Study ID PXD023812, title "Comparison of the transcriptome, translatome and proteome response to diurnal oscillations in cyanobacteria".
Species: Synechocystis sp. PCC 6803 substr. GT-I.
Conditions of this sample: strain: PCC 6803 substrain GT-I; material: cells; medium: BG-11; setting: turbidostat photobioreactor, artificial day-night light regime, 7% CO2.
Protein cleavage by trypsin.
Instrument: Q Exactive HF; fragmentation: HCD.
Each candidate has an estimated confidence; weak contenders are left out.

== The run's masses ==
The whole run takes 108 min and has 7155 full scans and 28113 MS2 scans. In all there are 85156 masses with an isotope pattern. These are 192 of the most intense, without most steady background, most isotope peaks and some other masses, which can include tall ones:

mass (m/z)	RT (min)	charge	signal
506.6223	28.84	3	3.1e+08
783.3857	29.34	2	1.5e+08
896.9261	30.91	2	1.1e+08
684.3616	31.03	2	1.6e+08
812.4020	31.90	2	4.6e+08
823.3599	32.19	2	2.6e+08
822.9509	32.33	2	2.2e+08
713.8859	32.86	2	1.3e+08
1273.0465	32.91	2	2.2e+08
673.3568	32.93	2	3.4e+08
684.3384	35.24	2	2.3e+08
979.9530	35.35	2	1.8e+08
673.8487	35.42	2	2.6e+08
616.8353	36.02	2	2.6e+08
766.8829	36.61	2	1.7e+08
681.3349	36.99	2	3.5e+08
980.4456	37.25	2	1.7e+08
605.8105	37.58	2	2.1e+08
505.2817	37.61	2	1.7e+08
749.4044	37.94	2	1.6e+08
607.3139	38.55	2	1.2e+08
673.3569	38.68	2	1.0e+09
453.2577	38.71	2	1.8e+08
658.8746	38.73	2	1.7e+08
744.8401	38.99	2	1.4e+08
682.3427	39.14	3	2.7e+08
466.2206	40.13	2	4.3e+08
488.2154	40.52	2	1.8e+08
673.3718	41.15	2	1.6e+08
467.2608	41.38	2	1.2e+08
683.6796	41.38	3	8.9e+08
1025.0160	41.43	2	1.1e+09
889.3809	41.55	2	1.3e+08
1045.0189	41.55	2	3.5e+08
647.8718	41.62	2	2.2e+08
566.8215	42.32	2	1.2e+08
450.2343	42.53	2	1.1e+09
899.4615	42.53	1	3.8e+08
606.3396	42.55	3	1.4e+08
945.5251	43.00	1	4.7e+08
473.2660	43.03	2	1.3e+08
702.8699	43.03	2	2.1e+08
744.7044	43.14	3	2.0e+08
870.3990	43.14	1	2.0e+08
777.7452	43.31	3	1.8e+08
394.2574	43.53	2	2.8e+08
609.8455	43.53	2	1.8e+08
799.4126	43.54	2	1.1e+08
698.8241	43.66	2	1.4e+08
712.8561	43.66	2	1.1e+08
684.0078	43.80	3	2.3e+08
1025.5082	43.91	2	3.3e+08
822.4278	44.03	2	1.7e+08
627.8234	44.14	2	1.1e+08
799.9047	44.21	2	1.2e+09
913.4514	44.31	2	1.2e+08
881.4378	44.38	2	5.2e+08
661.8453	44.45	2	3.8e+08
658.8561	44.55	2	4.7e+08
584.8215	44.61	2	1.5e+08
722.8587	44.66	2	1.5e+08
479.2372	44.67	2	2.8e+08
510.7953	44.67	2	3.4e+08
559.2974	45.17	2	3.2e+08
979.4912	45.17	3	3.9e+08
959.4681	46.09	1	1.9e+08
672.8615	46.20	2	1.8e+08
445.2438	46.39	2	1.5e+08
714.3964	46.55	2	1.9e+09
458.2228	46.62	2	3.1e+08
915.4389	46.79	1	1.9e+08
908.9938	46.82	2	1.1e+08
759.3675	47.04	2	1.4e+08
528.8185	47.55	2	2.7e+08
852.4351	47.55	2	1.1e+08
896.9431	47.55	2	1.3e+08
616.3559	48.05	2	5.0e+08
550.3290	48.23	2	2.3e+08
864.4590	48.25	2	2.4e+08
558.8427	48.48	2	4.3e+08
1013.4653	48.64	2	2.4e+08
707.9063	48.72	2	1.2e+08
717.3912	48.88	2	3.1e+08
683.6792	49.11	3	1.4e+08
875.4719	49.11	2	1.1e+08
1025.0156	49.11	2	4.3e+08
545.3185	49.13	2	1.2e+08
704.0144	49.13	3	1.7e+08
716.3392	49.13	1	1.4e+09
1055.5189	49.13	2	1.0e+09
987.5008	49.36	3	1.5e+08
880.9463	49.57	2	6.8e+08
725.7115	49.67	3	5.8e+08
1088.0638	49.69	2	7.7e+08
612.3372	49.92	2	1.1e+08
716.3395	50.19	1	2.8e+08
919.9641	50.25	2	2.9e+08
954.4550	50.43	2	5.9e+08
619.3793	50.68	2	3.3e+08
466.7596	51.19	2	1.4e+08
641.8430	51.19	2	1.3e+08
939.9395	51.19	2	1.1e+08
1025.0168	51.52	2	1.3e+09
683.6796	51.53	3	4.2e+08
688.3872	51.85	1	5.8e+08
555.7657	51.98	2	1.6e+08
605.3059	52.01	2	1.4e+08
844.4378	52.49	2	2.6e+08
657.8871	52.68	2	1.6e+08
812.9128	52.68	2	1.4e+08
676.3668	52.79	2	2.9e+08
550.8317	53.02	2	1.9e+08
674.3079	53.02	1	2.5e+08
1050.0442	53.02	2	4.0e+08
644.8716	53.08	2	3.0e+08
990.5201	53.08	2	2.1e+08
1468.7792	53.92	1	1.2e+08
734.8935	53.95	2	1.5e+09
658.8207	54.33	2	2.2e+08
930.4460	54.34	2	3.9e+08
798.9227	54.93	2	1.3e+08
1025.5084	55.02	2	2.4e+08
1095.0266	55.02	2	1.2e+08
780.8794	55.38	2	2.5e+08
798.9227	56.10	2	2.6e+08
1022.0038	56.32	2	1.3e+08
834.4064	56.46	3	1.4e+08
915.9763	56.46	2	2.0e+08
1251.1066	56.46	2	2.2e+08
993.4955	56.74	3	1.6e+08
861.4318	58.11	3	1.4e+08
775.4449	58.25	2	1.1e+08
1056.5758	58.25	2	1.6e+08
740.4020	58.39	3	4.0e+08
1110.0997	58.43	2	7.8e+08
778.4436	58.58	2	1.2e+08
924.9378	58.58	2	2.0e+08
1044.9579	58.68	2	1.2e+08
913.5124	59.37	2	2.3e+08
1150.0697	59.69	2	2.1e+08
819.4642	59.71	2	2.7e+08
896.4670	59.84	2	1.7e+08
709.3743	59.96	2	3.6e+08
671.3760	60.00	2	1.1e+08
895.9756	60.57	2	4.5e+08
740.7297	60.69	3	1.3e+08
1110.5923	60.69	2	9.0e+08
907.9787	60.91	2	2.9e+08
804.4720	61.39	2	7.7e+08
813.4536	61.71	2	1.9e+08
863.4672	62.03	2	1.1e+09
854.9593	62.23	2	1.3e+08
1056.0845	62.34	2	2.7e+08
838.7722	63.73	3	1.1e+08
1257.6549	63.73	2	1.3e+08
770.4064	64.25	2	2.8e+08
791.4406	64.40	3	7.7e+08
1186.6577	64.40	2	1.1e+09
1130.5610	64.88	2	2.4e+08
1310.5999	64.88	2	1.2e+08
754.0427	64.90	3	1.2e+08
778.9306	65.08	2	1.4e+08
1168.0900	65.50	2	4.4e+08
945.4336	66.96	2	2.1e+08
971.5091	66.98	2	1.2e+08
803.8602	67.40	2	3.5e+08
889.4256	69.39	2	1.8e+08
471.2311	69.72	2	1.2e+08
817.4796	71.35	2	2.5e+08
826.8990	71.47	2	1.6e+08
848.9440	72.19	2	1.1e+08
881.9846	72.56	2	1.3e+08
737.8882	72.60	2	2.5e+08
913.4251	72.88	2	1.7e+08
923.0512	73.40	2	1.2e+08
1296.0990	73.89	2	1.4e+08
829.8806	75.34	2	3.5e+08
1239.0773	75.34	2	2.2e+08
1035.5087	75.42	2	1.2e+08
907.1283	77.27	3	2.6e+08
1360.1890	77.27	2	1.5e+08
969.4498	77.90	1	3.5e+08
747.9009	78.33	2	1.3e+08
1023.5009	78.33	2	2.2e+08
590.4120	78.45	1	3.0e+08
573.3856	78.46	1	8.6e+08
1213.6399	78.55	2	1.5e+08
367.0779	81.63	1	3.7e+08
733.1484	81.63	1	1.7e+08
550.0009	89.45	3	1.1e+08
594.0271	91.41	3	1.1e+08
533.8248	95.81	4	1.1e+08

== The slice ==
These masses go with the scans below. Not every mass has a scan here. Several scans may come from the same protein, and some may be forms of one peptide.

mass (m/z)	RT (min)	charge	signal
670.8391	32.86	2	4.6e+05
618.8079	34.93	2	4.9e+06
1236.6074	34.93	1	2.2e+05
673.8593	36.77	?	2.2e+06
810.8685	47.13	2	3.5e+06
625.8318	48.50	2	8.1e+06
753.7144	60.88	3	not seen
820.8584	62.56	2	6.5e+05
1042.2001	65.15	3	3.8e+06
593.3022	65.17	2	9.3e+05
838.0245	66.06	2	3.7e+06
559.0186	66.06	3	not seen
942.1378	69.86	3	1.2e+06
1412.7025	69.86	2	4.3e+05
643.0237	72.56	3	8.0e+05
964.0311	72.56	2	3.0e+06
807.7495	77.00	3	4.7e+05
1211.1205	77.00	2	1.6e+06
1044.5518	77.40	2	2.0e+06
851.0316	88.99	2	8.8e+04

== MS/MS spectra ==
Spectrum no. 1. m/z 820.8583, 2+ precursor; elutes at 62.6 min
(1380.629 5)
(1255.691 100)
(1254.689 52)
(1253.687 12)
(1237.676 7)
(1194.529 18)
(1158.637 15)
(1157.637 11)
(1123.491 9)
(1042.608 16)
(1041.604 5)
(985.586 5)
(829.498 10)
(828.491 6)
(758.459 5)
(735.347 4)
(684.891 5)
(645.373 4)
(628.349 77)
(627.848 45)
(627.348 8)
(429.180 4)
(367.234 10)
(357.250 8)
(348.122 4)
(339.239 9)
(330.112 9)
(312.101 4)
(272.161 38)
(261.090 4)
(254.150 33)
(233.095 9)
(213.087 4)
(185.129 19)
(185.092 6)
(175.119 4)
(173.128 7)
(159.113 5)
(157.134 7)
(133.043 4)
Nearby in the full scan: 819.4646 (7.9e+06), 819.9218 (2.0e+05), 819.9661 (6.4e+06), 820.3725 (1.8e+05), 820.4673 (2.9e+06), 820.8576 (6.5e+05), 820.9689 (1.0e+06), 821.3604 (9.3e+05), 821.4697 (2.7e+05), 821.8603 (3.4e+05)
Likeliest peptide: EMSVADC(+57.02)LC(+57.02)EWLK
Confidence: 0.90
Fragment assignments: 133.043: Imm-C(cam), 233.095: a(2)+, 261.090: b(2)+, 330.112: b(3)-H2O+, 348.122: b(3)+, 429.180: b(4)-H2O+, 735.347: y(5)+, 1123.491: y(8)+, 1194.529: y(9)+, 1380.629: y(11)+

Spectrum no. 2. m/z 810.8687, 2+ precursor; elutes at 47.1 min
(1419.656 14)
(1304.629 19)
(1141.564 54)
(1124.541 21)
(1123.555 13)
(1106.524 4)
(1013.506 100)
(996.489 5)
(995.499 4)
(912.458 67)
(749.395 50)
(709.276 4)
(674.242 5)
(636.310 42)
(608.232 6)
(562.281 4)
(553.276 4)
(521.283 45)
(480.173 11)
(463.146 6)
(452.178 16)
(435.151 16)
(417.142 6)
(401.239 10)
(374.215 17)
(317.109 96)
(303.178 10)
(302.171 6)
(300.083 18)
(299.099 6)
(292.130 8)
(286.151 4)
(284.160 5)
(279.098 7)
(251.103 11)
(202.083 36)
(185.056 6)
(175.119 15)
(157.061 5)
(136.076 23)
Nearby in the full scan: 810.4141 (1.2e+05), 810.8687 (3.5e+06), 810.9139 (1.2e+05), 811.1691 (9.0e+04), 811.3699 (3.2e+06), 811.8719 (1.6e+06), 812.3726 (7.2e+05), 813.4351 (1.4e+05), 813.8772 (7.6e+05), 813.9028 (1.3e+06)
Likeliest peptide: SNDYQTYLDFAQR
Confidence: 0.99
Fragment assignments: 136.076: Imm-Y, 175.119: y(1)+, 185.056: b(2)-NH3+, 202.083: b(2)+, 251.103: int(DY-CO), 279.098: int(DY), 286.151: y(2)-NH3+, 292.130: int(YQ), 299.099: b(3)-H2O+, 300.083: b(3)-NH3+, 303.178: y(2)+, 317.109: b(3)+, 374.215: y(3)+, 452.178: a(4)+, 463.146: b(4)-NH3+, 480.173: b(4)+, 521.283: y(4)+, 562.281: y(9)-H2O++, 608.232: b(5)+, 636.310: y(5)+, 709.276: b(6)+, 749.395: y(6)+, 912.458: y(7)+, 995.499: y(8)-H2O+, 1013.506: y(8)+, 1123.555: y(9)-H2O+, 1124.541: y(9)-NH3+, 1141.564: y(9)+, 1304.629: y(10)+, 1419.656: y(11)+

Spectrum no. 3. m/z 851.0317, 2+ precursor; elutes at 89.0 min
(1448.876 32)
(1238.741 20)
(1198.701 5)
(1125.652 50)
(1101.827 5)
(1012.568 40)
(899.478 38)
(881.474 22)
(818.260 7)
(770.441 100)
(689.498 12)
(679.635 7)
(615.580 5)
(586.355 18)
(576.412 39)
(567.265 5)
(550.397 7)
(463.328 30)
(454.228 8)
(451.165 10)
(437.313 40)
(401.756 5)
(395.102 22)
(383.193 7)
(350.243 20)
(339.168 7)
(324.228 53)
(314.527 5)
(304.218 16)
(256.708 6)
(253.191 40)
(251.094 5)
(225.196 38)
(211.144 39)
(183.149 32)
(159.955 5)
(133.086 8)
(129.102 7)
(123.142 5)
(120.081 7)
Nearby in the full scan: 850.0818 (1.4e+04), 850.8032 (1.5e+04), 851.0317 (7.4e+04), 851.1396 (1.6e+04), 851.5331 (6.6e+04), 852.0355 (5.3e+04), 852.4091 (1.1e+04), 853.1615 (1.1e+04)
Likeliest peptide: (+26.02)-LLPIILLEPSPSALAK
Confidence: 0.85
Fragment assignments: 129.102: y(1)-H2O+, 183.149: int(LP-CO), 211.144: int(LP), 225.196: a(2)+, 253.191: b(2)+, 324.228: int(LPI), 350.243: b(3)+, 437.313: int(LPII), 463.328: b(4)+, 550.397: int(PIILL), 576.412: b(5)+, 586.355: y(6)+, 689.498: b(6)+, 770.441: y(8)+, 881.474: y(9)-H2O+, 899.478: y(9)+, 1012.568: y(10)+, 1125.652: y(11)+, 1238.741: y(12)+, 1448.876: y(14)+

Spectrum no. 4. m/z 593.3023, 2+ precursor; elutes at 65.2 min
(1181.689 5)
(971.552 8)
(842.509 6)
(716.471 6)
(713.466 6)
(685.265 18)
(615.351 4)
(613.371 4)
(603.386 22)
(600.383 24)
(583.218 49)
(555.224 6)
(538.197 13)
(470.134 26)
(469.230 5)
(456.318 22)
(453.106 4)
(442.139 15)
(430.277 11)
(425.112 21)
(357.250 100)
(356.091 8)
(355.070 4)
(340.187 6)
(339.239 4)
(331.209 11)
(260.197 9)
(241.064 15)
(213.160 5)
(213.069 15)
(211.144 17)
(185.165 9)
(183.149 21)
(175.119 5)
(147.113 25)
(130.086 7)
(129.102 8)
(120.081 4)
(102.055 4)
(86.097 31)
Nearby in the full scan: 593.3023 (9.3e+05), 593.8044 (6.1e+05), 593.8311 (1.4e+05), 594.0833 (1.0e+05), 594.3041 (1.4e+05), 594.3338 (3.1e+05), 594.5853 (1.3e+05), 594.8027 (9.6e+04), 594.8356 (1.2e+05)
Likeliest peptide: C(+39.99)PDNLFVPLK
Confidence: 0.75
Fragment assignments: 86.097: Imm-L/I, 120.081: Imm-F, 129.102: y(1)-H2O+, 130.086: y(1)-NH3+, 147.113: y(1)+, 183.149: int(PL-CO), 211.144: int(PL), 213.069: a(2)+, 241.064: b(2)+, 260.197: y(2)+, 339.239: y(3)-H2O+, 356.091: b(3)+, 357.250: y(3)+, 442.139: a(4)+, 453.106: b(4)-NH3+, 456.318: y(4)+, 470.134: b(4)+, 555.224: a(5)+, 583.218: b(5)+, 603.386: y(5)+, 716.471: y(6)+

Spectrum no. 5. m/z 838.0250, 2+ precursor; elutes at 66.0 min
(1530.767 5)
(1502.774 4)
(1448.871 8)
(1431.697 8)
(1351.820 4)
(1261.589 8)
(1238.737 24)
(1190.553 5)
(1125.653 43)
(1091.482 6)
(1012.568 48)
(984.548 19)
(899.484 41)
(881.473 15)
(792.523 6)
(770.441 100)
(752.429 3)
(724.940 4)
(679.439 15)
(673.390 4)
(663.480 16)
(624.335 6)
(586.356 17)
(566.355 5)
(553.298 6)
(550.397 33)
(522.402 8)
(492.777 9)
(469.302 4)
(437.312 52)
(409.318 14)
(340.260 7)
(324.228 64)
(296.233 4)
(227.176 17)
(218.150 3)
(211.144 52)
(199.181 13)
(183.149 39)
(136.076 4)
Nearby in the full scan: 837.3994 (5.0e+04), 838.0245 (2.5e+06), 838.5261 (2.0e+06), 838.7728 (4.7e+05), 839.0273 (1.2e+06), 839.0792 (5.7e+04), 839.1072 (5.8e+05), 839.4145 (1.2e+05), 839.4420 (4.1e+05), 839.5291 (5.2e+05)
Relative to scan 3, this peptide measures about 26.01 Da lighter. Shared peaks include that scan's y(6)+, y(8)+, y(9)+, y(10)+, y(11)+, y(12)+ and y(14)+. Shifted by that mass: that scan's b(2)+ to 227.176, b(3)+ to 324.228, b(4)+ to 437.312, b(5)+ to 550.397, b(6)+ to 663.480.
Likeliest peptide: LLPIILLEPSPSALAK
Confidence: 0.99
Fragment assignments: 183.149: int(LP-CO), 199.181: a(2)+, 211.144: int(LP), 218.150: y(2)+, 227.176: b(2)+, 296.233: a(3)+, 324.228: b(3)+, 340.260: int(IIL), 409.318: a(4)+, 437.312: b(4)+, 469.302: int(ILLE), 522.402: a(5)+, 550.397: b(5)+, 553.298: int(PSPSAL), 586.356: y(6)+, 663.480: b(6)+, 673.390: y(7)+, 679.439: int(PIILLE), 724.940: y(14)++, 752.429: y(8)-H2O+, 770.441: y(8)+, 881.473: y(9)-H2O+, 899.484: y(9)+, 1012.568: y(10)+, 1125.653: y(11)+, 1238.737: y(12)+, 1351.820: y(13)+, 1448.871: y(14)+

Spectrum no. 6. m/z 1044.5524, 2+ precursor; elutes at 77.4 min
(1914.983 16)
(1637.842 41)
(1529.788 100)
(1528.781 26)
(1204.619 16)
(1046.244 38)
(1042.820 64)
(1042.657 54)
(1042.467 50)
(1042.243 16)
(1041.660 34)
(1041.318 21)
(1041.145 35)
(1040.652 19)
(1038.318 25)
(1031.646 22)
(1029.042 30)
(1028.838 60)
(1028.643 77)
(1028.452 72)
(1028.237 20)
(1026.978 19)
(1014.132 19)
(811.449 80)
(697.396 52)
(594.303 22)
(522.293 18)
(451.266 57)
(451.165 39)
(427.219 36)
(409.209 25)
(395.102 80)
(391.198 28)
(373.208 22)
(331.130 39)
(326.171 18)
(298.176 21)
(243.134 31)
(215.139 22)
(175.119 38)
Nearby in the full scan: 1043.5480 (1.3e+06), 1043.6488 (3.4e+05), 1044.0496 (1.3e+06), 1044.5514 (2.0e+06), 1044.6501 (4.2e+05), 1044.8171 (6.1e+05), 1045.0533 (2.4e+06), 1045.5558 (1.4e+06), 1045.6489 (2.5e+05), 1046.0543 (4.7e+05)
Likeliest peptide: ELTTLPDIYYVLAWNFK with an M+2 precursor
Confidence: 0.60
Fragment assignments: 215.139: a(2)+, 243.134: b(2)+, 326.171: b(3)-H2O+, 391.198: y(3)-NH3+, 427.219: b(4)-H2O+, 594.303: y(4)+, 1528.781: y(12)+, 1529.788: y(12)+ 13C

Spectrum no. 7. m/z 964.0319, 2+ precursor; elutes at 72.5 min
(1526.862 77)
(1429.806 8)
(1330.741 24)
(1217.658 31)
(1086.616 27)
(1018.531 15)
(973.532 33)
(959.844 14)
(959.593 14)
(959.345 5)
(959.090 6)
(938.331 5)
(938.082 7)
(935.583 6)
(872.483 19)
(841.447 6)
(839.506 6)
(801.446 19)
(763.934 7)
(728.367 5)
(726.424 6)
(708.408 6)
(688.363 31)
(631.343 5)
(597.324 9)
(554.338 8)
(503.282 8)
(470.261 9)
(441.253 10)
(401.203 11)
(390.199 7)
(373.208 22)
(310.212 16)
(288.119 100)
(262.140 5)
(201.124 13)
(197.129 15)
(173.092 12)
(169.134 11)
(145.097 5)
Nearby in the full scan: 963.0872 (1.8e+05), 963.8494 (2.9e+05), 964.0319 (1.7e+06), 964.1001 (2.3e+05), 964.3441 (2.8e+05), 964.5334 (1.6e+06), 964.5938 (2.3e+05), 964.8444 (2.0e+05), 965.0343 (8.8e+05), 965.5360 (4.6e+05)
Likeliest peptide: TADIPVLMLTALGQIQDK
Confidence: 0.99
Fragment assignments: 145.097: a(2)+, 169.134: int(PV-CO), 173.092: b(2)+, 197.129: int(PV), 262.140: y(2)+, 288.119: b(3)+, 310.212: int(IPV), 373.208: a(4)+, 390.199: y(3)+, 401.203: b(4)+, 441.253: int(PVLM), 503.282: y(4)+, 554.338: int(PVLML), 597.324: b(6)+, 631.343: y(5)+, 688.363: y(6)+, 763.934: y(14)++, 801.446: y(7)+, 841.447: b(8)+, 872.483: y(8)+, 973.532: y(9)+, 1086.616: y(10)+, 1217.658: y(11)+, 1330.741: y(12)+, 1429.806: y(13)+, 1526.862: y(14)+

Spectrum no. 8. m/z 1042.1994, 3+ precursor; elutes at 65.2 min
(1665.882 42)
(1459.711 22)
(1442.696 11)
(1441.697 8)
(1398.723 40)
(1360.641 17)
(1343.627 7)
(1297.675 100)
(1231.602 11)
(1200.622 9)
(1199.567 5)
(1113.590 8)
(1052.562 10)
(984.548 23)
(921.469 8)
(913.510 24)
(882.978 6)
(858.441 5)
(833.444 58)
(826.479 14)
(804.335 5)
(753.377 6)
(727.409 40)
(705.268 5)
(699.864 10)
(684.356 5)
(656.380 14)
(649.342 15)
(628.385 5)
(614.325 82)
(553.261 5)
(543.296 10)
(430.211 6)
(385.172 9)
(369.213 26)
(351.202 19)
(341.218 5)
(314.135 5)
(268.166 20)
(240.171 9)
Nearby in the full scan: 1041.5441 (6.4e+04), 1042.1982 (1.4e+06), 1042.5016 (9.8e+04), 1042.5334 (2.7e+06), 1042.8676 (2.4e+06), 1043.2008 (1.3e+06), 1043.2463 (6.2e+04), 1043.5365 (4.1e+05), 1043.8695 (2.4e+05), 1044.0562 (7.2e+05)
Likeliest peptide: GVLC(+57.02)LLSDSTNAEVPGITPSEASVIPNLDR
Confidence: 0.99
Fragment assignments: 268.166: int(PGI), 314.135: int(PSE), 369.213: int(PGIT), 385.172: int(PSEA), 430.211: b(4)+, 543.296: b(5)+, 614.325: y(5)+, 628.385: a(6)+, 649.342: y(12)++, 656.380: b(6)+, 699.864: y(13)++, 727.409: y(6)+, 826.479: y(7)+, 833.444: y(16)++, 858.441: b(8)+, 882.978: y(17)++, 913.510: y(8)+, 984.548: y(9)+, 1113.590: y(10)+, 1200.622: y(11)+, 1231.602: b(12)+, 1297.675: y(12)+, 1343.627: b(13)-NH3+, 1360.641: b(13)+, 1398.723: y(13)+, 1441.697: b(14)-H2O+, 1442.696: b(14)-NH3+, 1459.711: b(14)+, 1665.882: y(16)+

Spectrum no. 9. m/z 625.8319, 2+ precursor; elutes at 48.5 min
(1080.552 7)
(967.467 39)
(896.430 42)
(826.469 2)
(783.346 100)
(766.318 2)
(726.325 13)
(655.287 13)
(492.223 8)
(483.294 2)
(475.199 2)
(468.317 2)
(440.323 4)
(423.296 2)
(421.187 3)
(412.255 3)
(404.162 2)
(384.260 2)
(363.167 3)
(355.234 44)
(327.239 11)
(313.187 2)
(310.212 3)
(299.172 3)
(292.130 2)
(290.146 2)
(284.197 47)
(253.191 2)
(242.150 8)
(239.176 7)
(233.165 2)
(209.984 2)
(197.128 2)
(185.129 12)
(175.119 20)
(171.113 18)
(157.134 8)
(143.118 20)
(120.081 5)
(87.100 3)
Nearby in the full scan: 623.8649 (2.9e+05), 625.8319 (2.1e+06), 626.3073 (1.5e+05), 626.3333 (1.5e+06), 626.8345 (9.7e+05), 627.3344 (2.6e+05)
Likeliest peptide: GIIAIGAYAMDR
Confidence: 0.99
Fragment assignments: 143.118: a(2)+, 157.134: int(IA-CO), 171.113: b(2)+, 175.119: y(1)+, 185.129: int(IA), 242.150: int(AIG), 284.197: b(3)+, 290.146: y(2)+, 292.130: int(GAY), 313.187: int(AIGA), 327.239: a(4)+, 355.234: b(4)+, 363.167: int(GAYA), 404.162: y(3)-NH3+, 421.187: y(3)+, 440.323: a(5)+, 468.317: b(5)+, 475.199: y(4)-NH3+, 492.223: y(4)+, 655.287: y(5)+, 726.325: y(6)+, 766.318: y(7)-NH3+, 783.346: y(7)+, 896.430: y(8)+, 967.467: y(9)+, 1080.552: y(10)+

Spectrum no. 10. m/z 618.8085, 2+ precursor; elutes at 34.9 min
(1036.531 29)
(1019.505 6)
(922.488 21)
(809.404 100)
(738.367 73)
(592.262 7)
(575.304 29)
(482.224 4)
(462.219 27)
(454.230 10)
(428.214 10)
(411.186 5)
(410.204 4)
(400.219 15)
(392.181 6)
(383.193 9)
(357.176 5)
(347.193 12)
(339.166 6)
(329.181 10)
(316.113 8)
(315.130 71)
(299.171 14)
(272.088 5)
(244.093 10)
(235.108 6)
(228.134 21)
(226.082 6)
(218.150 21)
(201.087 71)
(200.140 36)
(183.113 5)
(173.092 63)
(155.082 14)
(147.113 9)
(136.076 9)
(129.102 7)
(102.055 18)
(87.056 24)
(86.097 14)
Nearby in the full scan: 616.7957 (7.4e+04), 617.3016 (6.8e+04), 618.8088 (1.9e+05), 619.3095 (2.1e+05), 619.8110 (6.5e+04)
Likeliest peptide: AENLAYLDEAK
Confidence: 0.99
Fragment assignments: 86.097: Imm-L/I, 87.056: Imm-N, 102.055: Imm-E, 129.102: y(1)-H2O+, 136.076: Imm-Y, 147.113: y(1)+, 173.092: a(2)+, 200.140: y(2)-H2O+, 201.087: b(2)+, 218.150: y(2)+, 226.082: int(EN-H2O), 228.134: int(NL), 235.108: int(AY), 244.093: int(EN), 299.171: int(NLA), 315.130: b(3)+, 316.113: int(DEA), 329.181: y(3)-H2O+, 339.166: int(ENL-H2O), 347.193: y(3)+, 357.176: int(ENL), 392.181: int(YLD), 400.219: a(4)+, 410.204: b(4)-H2O+, 411.186: b(4)-NH3+, 428.214: b(4)+, 462.219: y(4)+, 482.224: b(5)-NH3+, 575.304: y(5)+, 738.367: y(6)+, 809.404: y(7)+, 922.488: y(8)+, 1019.505: y(9)-NH3+, 1036.531: y(9)+

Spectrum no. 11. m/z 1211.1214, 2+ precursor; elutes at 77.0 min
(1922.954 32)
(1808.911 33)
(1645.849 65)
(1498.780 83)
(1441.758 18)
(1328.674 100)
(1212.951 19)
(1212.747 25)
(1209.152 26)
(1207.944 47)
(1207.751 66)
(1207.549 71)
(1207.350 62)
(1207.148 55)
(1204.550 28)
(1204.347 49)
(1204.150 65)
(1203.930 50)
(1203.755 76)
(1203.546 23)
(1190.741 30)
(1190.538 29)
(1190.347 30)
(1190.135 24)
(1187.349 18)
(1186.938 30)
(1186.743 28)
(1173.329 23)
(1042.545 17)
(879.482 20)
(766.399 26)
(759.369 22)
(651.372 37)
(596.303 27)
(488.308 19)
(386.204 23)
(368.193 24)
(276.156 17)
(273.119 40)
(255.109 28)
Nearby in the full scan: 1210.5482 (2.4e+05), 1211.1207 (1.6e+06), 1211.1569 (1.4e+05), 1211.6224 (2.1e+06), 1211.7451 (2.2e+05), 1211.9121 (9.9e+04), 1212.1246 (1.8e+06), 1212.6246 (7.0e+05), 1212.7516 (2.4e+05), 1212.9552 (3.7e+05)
Likeliest peptide: GNTLLNYFGIGTQYLDYLVEK
Confidence: 0.99
Fragment assignments: 255.109: b(3)-H2O+, 273.119: b(3)+, 276.156: y(2)+, 368.193: b(4)-H2O+, 386.204: b(4)+, 488.308: y(4)+, 596.303: b(6)-NH3+, 651.372: y(5)+, 759.369: b(7)-NH3+, 766.399: y(6)+, 879.482: y(7)+, 1042.545: y(8)+, 1328.674: y(11)+, 1441.758: y(12)+, 1498.780: y(13)+, 1645.849: y(14)+, 1808.911: y(15)+, 1922.954: y(16)+

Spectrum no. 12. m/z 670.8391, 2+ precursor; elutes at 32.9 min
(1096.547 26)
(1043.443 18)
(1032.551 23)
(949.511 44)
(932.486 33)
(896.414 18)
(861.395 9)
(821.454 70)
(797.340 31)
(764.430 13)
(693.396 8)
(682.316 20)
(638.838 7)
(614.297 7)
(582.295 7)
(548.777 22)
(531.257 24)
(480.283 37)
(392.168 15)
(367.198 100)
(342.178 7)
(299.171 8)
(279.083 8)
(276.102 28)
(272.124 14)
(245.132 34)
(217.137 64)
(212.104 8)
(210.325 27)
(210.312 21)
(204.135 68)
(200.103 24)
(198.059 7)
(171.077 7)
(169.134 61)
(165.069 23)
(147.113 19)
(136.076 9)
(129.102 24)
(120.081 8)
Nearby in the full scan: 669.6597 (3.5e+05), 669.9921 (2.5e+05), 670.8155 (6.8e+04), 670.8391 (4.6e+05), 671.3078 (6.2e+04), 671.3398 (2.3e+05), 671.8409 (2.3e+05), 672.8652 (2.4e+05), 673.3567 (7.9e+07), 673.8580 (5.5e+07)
Likeliest peptide: LMM(+15.99)QGANVIYGK
Confidence: 0.99
Fragment assignments: 129.102: y(1)-H2O+, 136.076: Imm-Y, 147.113: y(1)+, 204.135: y(2)+, 217.137: a(2)+, 245.132: b(2)+, 276.102: int(M(+15.99)Q), 279.083: int(MM(+15.99)), 342.178: int(GANV), 367.198: y(3)+, 392.168: b(3)+, 480.283: y(4)+, 548.777: y(10)++, 582.295: y(11)-CH4SO++, 614.297: y(11)++, 638.838: precursor-CH4SO++, 693.396: y(6)+, 764.430: y(7)+, 821.454: y(8)+, 861.395: b(8)+, 932.486: y(9)-NH3+, 949.511: y(9)+, 1032.551: y(10)-CH4SO+, 1096.547: y(10)+

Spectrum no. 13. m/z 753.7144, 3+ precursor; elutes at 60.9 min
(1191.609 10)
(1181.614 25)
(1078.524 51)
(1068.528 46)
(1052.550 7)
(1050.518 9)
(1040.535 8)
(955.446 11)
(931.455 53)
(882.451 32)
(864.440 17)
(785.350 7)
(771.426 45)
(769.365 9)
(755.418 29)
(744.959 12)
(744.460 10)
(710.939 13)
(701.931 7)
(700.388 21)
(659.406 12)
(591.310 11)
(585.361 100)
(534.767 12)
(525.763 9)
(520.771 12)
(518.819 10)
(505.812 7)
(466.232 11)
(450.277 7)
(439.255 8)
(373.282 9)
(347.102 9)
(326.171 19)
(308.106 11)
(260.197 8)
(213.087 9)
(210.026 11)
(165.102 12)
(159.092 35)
Likeliest peptide: LGTIC(+57.02)HSLWLFC(+57.02)ADPDLLK
Confidence: 0.99
Fragment assignments: 159.092: Imm-W, 213.087: int(DP), 260.197: y(2)+, 308.106: int(FC(+57.02)), 326.171: int(PDL), 347.102: int(C(+57.02)AD), 373.282: y(3)+, 439.255: int(PDLL), 466.232: y(8)++, 525.763: b(9)-H2O++, 534.767: b(9)++, 585.361: y(5)+, 591.310: b(10)++, 700.388: y(6)+, 769.365: b(7)+, 771.426: y(7)+, 864.440: b(8)-H2O+, 882.451: b(8)+, 931.455: y(8)+, 1040.535: a(9)+, 1050.518: b(9)-H2O+, 1068.528: b(9)+, 1078.524: y(9)+, 1181.614: b(10)+, 1191.609: y(10)+

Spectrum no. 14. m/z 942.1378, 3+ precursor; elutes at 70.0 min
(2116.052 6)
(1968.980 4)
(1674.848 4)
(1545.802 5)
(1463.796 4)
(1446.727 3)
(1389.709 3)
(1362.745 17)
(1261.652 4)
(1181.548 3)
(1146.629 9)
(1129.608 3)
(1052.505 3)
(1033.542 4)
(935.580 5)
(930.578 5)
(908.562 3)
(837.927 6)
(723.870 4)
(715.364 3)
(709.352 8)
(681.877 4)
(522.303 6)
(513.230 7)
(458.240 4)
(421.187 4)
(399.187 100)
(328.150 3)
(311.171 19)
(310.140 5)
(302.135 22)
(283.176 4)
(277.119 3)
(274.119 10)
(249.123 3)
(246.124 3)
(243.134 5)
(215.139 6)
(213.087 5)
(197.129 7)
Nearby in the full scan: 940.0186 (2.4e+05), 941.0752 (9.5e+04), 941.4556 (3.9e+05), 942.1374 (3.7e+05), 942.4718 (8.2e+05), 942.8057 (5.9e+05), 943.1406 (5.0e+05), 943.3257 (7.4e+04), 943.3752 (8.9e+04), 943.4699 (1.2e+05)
Likeliest peptide: EILANNQHLIDQGVEFFFPVNPPDA
Confidence: 0.99
Fragment assignments: 197.129: int(PV), 213.087: int(PD), 215.139: a(2)+, 243.134: b(2)+, 249.123: int(EF-CO), 277.119: int(EF), 302.135: y(3)+, 310.140: int(PPD), 311.171: int(PVN), 399.187: y(4)+, 458.240: int(FPVN), 513.230: y(5)+, 709.352: y(7)+, 715.364: b(13)-NH3++, 723.870: b(13)++, 837.927: b(15)++, 1033.542: b(9)+, 1129.608: b(10)-NH3+, 1146.629: b(10)+, 1261.652: b(11)+, 1389.709: b(12)+, 1446.727: b(13)+, 1545.802: b(14)+, 1674.848: b(15)+, 1968.980: b(17)+, 2116.052: b(18)+

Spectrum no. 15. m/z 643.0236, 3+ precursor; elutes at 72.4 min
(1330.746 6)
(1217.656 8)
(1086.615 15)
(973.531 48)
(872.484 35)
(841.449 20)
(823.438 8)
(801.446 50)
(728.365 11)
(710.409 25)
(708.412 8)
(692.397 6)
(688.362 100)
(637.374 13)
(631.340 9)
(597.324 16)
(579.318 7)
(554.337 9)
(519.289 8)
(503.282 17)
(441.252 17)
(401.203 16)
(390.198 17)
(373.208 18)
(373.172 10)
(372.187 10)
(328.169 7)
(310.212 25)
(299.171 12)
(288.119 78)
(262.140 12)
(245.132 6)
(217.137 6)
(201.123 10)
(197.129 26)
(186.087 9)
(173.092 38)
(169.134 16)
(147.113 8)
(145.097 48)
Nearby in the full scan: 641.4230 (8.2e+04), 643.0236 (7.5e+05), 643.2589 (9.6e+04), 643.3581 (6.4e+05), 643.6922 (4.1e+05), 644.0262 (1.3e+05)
The same neutral mass as scan 7, in a different charge state and at about the same time. Recurring here: scan 7's y(5)+, y(6)+, y(7)+, y(8)+, y(9)+, y(10)+, y(11)+ and y(12)+.
Likeliest peptide: TADIPVLMLTALGQIQDK
Confidence: 0.99
Fragment assignments: 145.097: a(2)+, 147.113: y(1)+, 169.134: int(PV-CO), 173.092: b(2)+, 186.087: int(GQ), 197.129: int(PV), 217.137: int(LM-CO), 245.132: int(LM), 262.140: y(2)+, 288.119: b(3)+, 299.171: int(LGQ), 310.212: int(IPV), 372.187: y(3)-H2O+, 373.172: y(3)-NH3+, 373.208: a(4)+, 390.198: y(3)+, 401.203: b(4)+, 441.252: int(PVLM), 503.282: y(4)+, 554.337: int(PVLML), 579.318: b(6)-H2O+, 597.324: b(6)+, 631.340: y(5)+, 688.362: y(6)+, 692.397: b(7)-H2O+, 710.409: b(7)+, 801.446: y(7)+, 823.438: b(8)-H2O+, 841.449: b(8)+, 872.484: y(8)+, 973.531: y(9)+, 1086.615: y(10)+, 1217.656: y(11)+, 1330.746: y(12)+

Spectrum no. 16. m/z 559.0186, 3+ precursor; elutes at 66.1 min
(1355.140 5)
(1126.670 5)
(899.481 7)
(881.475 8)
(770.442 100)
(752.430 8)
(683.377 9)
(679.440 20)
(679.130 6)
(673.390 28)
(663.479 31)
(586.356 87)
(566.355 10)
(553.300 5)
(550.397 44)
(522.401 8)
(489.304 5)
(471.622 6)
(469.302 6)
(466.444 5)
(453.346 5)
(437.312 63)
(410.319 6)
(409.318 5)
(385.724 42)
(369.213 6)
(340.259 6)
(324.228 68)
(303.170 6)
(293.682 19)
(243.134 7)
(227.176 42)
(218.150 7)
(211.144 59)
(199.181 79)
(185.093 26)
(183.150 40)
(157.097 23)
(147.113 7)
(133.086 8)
The same neutral mass as scan 5, at another charge and at about the same time. Recurring here: that scan's b(4)+, b(5)+, b(6)+, y(2)+, y(6)+, y(7)+, y(8)+ and y(9)+.
Likeliest peptide: LLPIILLEPSPSALAK
Confidence: 0.99
Fragment assignments: 147.113: y(1)+, 157.097: int(PS-CO), 183.150: int(LP-CO), 185.093: int(PS), 199.181: a(2)+, 211.144: int(LP), 218.150: y(2)+, 227.176: b(2)+, 243.134: int(LE), 293.682: y(6)++, 324.228: b(3)+, 340.259: int(IIL), 369.213: int(PSAL), 385.724: y(8)++, 409.318: a(4)+, 437.312: b(4)+, 453.346: int(IILL), 469.302: int(ILLE), 489.304: y(5)+, 522.401: a(5)+, 550.397: b(5)+, 553.300: int(PSPSAL), 586.356: y(6)+, 663.479: b(6)+, 673.390: y(7)+, 679.440: int(PIILLE), 752.430: y(8)-H2O+, 770.442: y(8)+, 881.475: y(9)-H2O+, 899.481: y(9)+

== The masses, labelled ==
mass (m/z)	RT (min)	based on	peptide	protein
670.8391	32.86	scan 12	LMM(+15.99)QGANVIYGK	rnj
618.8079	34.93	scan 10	AENLAYLDEAK	Slr1763 protein (P73040)
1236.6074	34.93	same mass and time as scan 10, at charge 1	AENLAYLDEAK	Slr1763 protein (P73040)
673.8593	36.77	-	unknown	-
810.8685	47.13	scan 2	SNDYQTYLDFAQR	Slr1763 protein (P73040)
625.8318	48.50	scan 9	GIIAIGAYAMDR	Slr1854 protein (P73605)
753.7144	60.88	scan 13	LGTIC(+57.02)HSLWLFC(+57.02)ADPDLLK	Slr1854 protein (P73605)
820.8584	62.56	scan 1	EMSVADC(+57.02)LC(+57.02)EWLK	proA2
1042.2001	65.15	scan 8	GVLC(+57.02)LLSDSTNAEVPGITPSEASVIPNLDR	rnj
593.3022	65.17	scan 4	C(+39.99)PDNLFVPLK (uncertain)	rnj, if the peptide is right
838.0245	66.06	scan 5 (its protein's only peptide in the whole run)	LLPIILLEPSPSALAK	kaiA (rests on one peptide)
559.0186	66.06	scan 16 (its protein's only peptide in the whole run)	LLPIILLEPSPSALAK	kaiA (rests on one peptide)
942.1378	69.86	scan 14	EILANNQHLIDQGVEFFFPVNPPDA	Slr1763 protein (P73040)
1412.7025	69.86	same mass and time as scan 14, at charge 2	EILANNQHLIDQGVEFFFPVNPPDA	Slr1763 protein (P73040)
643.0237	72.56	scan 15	TADIPVLMLTALGQIQDK	rpaA
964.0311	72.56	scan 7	TADIPVLMLTALGQIQDK	rpaA
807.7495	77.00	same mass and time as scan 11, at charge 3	GNTLLNYFGIGTQYLDYLVEK	Slr1763 protein (P73040)
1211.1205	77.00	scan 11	GNTLLNYFGIGTQYLDYLVEK	Slr1763 protein (P73040)
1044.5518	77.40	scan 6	ELTTLPDIYYVLAWNFK with an M+2 precursor (uncertain)	Slr1763 protein (P73040), if the peptide is right
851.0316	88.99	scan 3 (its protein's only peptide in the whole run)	(+26.02)-LLPIILLEPSPSALAK	kaiA (rests on one peptide)

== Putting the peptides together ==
- Scans 2, 10, 11 and 14: 4 peptides of Slr1763 protein (slr1763, P73040). These scans cover residues 274-286, 292-302, 317-337 and 376-400 of its 400 residues. Scan 6 may belong here too.
- Scans 8 and 12: 2 peptides of Ribonuclease J (rnj, P54123). These scans cover residues 192-221 and 352-363 of its 640 residues. Scan 4 may belong here too.
- Scans 9 and 13: 2 peptides of Slr1854 protein (slr1854, P73605). These scans cover residues 78-89 and 121-139 of its 198 residues.